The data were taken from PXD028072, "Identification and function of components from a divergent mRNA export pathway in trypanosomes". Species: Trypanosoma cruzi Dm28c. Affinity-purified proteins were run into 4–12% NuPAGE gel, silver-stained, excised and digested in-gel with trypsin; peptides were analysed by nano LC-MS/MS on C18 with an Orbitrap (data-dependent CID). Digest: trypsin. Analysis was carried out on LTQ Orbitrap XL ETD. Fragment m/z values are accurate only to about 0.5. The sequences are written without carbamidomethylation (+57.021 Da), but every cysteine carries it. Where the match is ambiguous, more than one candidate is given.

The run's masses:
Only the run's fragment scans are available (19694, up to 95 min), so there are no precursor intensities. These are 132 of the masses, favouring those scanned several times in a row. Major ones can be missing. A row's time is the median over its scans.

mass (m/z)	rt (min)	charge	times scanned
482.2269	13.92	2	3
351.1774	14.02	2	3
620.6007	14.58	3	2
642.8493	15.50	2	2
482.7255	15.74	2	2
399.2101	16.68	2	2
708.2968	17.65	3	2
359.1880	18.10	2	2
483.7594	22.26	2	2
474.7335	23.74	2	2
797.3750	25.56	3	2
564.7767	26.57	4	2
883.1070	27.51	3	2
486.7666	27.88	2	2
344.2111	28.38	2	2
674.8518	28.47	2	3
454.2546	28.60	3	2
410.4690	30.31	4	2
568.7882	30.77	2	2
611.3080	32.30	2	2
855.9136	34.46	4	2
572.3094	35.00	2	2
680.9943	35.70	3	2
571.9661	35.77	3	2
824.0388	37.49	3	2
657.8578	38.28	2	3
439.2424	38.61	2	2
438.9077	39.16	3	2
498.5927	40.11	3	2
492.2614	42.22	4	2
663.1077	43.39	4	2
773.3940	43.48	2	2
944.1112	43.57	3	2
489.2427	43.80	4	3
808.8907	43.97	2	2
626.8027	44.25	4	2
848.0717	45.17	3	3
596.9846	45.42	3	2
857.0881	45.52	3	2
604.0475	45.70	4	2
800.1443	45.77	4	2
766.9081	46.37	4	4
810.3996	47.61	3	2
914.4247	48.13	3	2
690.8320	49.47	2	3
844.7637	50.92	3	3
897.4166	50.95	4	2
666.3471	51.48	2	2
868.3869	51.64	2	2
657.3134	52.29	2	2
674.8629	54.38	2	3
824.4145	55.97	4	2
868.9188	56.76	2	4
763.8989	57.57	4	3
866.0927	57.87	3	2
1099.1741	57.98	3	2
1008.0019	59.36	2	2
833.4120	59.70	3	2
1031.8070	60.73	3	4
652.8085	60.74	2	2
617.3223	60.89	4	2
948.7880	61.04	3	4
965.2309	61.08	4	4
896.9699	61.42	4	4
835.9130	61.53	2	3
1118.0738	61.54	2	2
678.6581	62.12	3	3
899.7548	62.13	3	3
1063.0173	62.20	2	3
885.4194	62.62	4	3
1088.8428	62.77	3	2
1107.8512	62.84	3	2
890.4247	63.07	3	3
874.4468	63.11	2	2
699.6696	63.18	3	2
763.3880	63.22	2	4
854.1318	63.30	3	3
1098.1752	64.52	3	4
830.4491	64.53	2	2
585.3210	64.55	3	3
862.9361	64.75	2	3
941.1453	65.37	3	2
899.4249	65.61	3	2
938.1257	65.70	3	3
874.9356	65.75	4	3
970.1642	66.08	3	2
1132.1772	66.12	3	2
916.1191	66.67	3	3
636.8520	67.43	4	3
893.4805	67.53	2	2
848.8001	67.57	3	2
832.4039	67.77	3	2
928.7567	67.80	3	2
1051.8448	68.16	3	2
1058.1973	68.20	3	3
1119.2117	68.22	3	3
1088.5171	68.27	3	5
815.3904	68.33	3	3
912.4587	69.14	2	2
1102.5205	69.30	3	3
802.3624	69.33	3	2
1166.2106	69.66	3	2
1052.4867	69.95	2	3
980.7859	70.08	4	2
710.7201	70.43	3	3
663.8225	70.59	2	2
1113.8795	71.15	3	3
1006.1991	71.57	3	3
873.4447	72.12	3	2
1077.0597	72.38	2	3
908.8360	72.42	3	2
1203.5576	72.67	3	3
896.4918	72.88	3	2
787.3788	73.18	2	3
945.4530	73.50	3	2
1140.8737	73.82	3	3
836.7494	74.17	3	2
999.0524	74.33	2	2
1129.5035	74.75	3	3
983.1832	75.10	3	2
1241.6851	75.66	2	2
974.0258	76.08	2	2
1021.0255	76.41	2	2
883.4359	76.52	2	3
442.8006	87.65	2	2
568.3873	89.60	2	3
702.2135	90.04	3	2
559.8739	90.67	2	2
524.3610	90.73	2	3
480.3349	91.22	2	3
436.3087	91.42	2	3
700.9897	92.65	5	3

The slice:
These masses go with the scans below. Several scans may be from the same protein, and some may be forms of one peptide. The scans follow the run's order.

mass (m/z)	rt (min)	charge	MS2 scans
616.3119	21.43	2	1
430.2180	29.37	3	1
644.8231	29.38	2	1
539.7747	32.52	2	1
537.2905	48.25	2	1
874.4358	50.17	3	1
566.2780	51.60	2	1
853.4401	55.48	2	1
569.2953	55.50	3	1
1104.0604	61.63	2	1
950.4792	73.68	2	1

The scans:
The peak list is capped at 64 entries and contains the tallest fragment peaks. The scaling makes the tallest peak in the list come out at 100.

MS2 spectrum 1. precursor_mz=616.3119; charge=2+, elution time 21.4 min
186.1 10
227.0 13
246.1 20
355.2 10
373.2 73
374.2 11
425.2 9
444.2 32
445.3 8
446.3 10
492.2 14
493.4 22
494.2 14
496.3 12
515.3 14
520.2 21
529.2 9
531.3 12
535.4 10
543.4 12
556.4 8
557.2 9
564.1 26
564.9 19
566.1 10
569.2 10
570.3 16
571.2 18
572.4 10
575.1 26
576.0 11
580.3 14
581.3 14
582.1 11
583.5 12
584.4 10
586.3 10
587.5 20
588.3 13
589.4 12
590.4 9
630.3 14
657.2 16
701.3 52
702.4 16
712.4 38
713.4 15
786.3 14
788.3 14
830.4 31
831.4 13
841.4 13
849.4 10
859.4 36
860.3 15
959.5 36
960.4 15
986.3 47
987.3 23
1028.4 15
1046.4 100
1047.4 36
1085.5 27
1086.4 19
Match: GKSEEVSAAPEK
How sure: firm
From: Uncharacterized protein (TCDM_08767, V5D7G9)
What each peak is:
y10 1046.4
y3 373.2
y7 701.3
b9 859.4
y9 959.5
y10 isotope 1047.4
y4 444.2
y8 830.4
b11 1085.5
b11 isotope 1086.4
y7 isotope 702.4
y9 isotope 960.4
b9 isotope 860.3
y5 515.3
b8 788.3
b6 630.3
y8 isotope 831.4
b9-H2O 841.4
b5 531.3
b2 186.1
y3-H2O 355.2
y4 isotope 445.3

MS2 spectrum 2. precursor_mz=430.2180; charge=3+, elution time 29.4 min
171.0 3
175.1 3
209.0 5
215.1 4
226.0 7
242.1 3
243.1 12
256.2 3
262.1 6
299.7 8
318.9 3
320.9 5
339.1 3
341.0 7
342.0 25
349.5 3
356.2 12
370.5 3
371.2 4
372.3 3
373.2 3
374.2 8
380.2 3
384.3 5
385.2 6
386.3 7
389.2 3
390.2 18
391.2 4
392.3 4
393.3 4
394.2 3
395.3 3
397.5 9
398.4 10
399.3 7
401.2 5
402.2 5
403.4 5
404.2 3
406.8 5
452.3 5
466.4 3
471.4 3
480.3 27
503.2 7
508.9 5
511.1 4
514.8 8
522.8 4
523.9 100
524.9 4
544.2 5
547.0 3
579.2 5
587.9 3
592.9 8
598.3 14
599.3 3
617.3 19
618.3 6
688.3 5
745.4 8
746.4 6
Match: NQSFTLSHAQR
How sure: firm
From: Uncharacterized protein (TCDM_08767, V5D7G9)
What each peak is:
y9²⁺ 523.9
y8²⁺ 480.3
b7²⁺ 390.2
y5 598.3
y6²⁺ or y3-H2O 356.2
b2 243.1
y3 374.2
y1 175.1
y5 isotope 599.3

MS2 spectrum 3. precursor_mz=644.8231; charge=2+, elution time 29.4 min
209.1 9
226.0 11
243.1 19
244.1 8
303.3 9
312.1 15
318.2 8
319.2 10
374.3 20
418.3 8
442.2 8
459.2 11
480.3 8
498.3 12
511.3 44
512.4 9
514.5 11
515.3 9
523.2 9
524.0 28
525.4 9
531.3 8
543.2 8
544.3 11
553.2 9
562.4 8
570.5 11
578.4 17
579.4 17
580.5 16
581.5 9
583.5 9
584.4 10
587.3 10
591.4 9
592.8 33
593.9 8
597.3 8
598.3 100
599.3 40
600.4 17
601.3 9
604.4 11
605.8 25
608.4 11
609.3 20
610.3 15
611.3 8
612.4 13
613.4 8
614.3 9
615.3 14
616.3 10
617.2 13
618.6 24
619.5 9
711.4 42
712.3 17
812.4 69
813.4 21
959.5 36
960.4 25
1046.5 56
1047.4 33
The same neutral mass as scan 2, in a different charge state and at about the same time. The peaks in common include scan 2's b2, y3, y5, y8²⁺ and y9²⁺.
Match: NQSFTLSHAQR
How sure: firm
From: Uncharacterized protein (TCDM_08767, V5D7G9)
What each peak is:
y5 598.3
y7 812.4
y9 1046.5
y4 511.3
y6 711.4
y5 isotope 599.3
y8 959.5
y9 isotope 1047.4
y9²⁺ 524.0
y8 isotope 960.4
y7 isotope 813.4
y3 374.3
b2 243.1
y6 isotope 712.3
b3-H2O 312.1
b4-H2O 459.2
b2-NH3 226.0
y2 303.3
y4 isotope 512.4
y8²⁺ 480.3

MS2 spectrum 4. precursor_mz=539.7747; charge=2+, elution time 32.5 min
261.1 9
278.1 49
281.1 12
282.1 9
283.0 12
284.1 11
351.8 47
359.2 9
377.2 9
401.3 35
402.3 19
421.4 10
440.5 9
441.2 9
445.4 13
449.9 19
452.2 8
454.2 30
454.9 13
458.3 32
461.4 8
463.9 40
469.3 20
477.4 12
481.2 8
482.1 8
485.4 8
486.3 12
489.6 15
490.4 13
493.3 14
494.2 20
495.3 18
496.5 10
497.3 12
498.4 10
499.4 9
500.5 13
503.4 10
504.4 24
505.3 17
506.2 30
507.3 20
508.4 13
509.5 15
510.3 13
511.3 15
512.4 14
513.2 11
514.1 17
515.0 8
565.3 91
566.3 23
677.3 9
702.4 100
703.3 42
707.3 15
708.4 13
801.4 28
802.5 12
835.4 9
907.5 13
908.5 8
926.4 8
Match: YNVHYNIR
How sure: firm
From: Uncharacterized protein (TCDM_08767, V5D7G9)
What each peak is:
y5 702.4
y4 565.3
b2 278.1
y5²⁺ 351.8
y5 isotope 703.3
y6²⁺ 401.3
y7²⁺ 458.3
y6 801.4
y4 isotope 566.3
y3 402.3
b4 514.1
y6 isotope 802.5
b2-NH3 261.1
b3-H2O 359.2
b5 677.3
b3 377.2
b4 isotope 515.0

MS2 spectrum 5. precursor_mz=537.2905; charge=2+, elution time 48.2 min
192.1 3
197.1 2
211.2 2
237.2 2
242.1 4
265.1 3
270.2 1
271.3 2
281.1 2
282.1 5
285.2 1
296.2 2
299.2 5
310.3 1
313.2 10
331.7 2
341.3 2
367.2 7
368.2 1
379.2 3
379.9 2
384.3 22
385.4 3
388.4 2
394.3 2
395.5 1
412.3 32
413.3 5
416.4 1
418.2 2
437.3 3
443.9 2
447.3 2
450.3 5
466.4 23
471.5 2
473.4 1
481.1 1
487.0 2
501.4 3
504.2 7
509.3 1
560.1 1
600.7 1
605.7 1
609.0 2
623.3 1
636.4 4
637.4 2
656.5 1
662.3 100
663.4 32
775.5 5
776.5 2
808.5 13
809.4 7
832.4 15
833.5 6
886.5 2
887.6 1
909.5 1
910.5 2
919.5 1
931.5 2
Match: AAVGLPFGGER
How sure: firm
From: Uncharacterized protein (TCDM_08767, V5D7G9)
What each peak is:
y6 662.3
b5 412.3
y6 isotope 663.4
y9²⁺ 466.4
a5 384.3
y8 832.4
y8 isotope 833.5
y7 775.5
b5 isotope 413.3
b4 299.2
b4-NH3 282.1
b3 242.1
b4-H2O 281.1
y7 isotope 776.5
y6²⁺ 331.7
y9 931.5

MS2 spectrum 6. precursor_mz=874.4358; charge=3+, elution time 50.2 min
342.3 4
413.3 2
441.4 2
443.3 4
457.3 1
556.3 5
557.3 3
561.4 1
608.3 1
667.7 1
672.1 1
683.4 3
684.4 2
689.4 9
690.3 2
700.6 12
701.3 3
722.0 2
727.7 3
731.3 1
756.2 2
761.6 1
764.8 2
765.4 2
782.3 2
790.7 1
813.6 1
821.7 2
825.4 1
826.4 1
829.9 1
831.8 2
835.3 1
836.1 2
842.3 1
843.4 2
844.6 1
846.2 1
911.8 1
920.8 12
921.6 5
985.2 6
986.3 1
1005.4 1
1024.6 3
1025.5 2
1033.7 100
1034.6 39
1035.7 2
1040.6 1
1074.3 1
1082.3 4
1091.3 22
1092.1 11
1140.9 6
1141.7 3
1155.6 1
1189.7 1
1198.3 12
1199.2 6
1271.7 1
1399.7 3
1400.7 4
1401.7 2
Match: LLDVDPETPLEPSPAEAASQREEK
How sure: firm
From: Uncharacterized protein (TCDM_08767, V5D7G9)
What each peak is:
y19²⁺ 1033.7
y20²⁺ 1091.3
y22²⁺ 1198.3
y17²⁺ 920.8
y13²⁺ 700.6
y5 689.4
y18²⁺ 985.2
y21²⁺ 1140.9
b5 556.3
b3 342.3
y13 isotope 1400.7
y19-H2O²⁺ 1024.6
y13 1399.7
y5 isotope 690.3
a4 413.3
b4 441.4

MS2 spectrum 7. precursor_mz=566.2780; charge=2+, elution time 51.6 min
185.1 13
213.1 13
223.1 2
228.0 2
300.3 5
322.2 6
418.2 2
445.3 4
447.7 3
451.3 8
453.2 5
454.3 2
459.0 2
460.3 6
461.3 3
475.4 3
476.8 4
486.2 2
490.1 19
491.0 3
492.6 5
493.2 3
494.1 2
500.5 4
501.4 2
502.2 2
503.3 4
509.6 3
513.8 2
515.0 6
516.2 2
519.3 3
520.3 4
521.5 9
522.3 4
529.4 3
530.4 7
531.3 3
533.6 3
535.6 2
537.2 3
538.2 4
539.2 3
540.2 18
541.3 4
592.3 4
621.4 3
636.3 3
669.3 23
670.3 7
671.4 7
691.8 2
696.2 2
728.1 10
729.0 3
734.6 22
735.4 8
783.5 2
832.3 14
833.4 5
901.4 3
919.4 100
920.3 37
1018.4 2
Match: LVSYESMFR
How sure: firm
From: Uncharacterized protein (TCDM_08767, V5D7G9)
What each peak is:
y7 919.4
y7 isotope 920.3
y5 669.3
y4 540.2
y6 832.3
b2 213.1
a2 185.1
y5 isotope 670.3
y2 322.2
y3 453.2
b3 300.3
y6 isotope 833.4
y4 isotope 541.3
b4-H2O 445.3
b5 592.3
y7-H2O 901.4
y8 1018.4

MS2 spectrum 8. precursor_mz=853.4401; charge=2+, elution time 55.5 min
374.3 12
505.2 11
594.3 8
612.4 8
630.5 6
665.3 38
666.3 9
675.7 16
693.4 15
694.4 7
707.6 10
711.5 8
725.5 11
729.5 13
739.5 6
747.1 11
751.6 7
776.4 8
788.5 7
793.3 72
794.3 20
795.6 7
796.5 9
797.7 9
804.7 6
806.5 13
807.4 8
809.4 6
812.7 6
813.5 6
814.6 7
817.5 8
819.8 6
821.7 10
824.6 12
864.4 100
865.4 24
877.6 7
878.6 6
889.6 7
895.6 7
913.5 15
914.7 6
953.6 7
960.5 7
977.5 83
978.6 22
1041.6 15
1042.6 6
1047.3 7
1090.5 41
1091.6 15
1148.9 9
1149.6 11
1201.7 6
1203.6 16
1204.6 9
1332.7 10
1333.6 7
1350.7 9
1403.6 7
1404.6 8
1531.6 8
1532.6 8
Match: VSSTGALLLAQCMAQR
How sure: firm
From: Uncharacterized protein (TCDM_08767, V5D7G9)
What each peak is:
y7 864.4
y8 977.5
y6 793.3
y9 1090.5
y5 665.3
y7 isotope 865.4
y8 isotope 978.6
y6 isotope 794.3
y10 1203.6
y9 isotope 1091.6
b10 913.5
b11 1041.6
b8 729.5
b9-H2O 824.6
y3 374.3
y4 505.2
b13 1332.7
y10 isotope 1204.6
y5 isotope 666.3
y6-NH3 776.4
b15 isotope 1532.6
b15 1531.6
a9 814.6
b10-H2O 895.6
b13 isotope 1333.6
b14 1403.6
y8-NH3 960.5
b11 isotope 1042.6
b12 1201.7
b10 isotope 914.7

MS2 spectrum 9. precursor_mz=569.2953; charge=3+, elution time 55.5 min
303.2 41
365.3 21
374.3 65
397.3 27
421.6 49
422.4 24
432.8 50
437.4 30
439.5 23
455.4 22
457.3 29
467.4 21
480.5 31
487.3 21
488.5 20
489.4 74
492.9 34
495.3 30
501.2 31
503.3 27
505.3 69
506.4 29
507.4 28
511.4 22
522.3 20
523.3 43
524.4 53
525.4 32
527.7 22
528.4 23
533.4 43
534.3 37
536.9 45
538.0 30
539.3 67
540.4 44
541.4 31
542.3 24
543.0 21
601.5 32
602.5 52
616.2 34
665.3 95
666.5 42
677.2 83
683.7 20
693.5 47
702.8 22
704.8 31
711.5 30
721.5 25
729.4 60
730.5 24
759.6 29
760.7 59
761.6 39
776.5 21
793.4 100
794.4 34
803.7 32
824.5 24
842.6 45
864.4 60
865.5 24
Same neutral mass as scan 8, at another charge and at about the same time. The peaks in common include scan 8's b8, y3, y4, y5, y6 and y7.
Match: VSSTGALLLAQCMAQR
How sure: firm
From: Uncharacterized protein (TCDM_08767, V5D7G9)
What each peak is:
y6 793.4
y5 665.3
y8²⁺ 489.4
y4 505.3
y3 374.3
y7 864.4
b8 729.4
y14²⁺ 760.7
y10²⁺ 602.5
b9 842.6
y2 303.2
y6 isotope 794.4
b12²⁺ 601.5
b8-H2O 711.5
b10²⁺ 457.3
y4 isotope 506.4
b6 503.3
y6²⁺ 397.3
b8 isotope 730.5
b9-H2O 824.5
y7 isotope 865.5
b14²⁺ 702.8
y4-H2O 487.3
b8²⁺ 365.3

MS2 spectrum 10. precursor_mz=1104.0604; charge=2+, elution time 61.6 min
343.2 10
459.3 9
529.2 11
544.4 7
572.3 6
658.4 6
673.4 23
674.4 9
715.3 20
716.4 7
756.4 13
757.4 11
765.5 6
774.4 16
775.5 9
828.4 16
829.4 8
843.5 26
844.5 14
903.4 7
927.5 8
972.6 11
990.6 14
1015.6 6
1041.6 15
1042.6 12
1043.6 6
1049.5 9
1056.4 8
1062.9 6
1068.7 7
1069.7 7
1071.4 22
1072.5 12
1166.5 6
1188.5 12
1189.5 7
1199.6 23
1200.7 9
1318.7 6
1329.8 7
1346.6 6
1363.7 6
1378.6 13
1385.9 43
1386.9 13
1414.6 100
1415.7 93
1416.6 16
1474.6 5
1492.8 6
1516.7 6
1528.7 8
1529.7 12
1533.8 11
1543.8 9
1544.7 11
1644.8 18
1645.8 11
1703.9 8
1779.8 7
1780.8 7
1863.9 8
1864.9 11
Match: LLM(ox)EGNFGEINEGLTLNVAR at M+1
How sure: firm
From: Uncharacterized protein (TCDM_08767, V5D7G9)
What each peak is:
y13 1385.9
y8 843.5
y11 1199.6
y6 673.4
y18²⁺ or b9-NH3 990.6
y8 isotope 844.5
y13 isotope 1386.9
b14 1533.8
y9 972.6
y4 459.3
y11 isotope 1200.7
y16 1703.9
y10-H2O 1068.7
b12 1363.7
b14-NH3 1516.7
b12-NH3 1346.6
y5 572.3

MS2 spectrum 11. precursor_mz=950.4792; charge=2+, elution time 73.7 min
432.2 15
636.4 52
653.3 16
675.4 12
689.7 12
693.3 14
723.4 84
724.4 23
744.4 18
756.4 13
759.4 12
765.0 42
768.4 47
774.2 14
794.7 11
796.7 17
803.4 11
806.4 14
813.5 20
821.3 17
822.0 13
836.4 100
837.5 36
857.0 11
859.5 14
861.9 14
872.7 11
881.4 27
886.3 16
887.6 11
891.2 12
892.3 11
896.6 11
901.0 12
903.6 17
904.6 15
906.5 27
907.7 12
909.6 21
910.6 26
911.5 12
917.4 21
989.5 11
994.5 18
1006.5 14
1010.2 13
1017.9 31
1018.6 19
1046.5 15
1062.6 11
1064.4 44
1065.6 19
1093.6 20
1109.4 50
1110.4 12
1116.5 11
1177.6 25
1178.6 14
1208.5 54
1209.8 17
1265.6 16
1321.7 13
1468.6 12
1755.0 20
Match: (pyro)-QFIGGSSM(ox)SAVLSGFSVVK
How sure: firm
From: Uncharacterized protein (TCDM_08767, V5D7G9)
What each peak is:
y8 836.4
y7 723.4
y6 636.4
b11 1064.4
y16²⁺ 765.0
y8 isotope 837.5
b12 1177.6
y7 isotope 724.4
y11 1093.6
b11 isotope 1065.6
y4 432.2
b11-H2O 1046.5
b12 isotope 1178.6
y10 1006.5
b14 1321.7
b15 1468.6

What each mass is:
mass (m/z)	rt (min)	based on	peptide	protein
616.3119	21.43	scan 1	GKSEEVSAAPEK	Uncharacterized protein (V5D7G9)
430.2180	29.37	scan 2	NQSFTLSHAQR	Uncharacterized protein (V5D7G9)
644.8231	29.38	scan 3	NQSFTLSHAQR	Uncharacterized protein (V5D7G9)
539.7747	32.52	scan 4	YNVHYNIR	Uncharacterized protein (V5D7G9)
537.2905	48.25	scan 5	AAVGLPFGGER	Uncharacterized protein (V5D7G9)
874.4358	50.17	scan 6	LLDVDPETPLEPSPAEAASQREEK	Uncharacterized protein (V5D7G9)
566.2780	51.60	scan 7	LVSYESMFR	Uncharacterized protein (V5D7G9)
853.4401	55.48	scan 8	VSSTGALLLAQCMAQR	Uncharacterized protein (V5D7G9)
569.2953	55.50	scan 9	VSSTGALLLAQCMAQR	Uncharacterized protein (V5D7G9)
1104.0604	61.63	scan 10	LLM(ox)EGNFGEINEGLTLNVAR at M+1	Uncharacterized protein (V5D7G9)
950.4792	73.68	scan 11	(pyro)-QFIGGSSM(ox)SAVLSGFSVVK	Uncharacterized protein (V5D7G9)

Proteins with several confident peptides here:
- Scans 1, 2, 3, 4, 5, 6, 7, 8, 9, 10 and 11: 9 peptides of Uncharacterized protein (TCDM_08767, V5D7G9). These scans cover residues 8-19, 25-48, 67-75, 80-99, 150-165, 195-205, 292-321 and 331-338 of its 350 residues.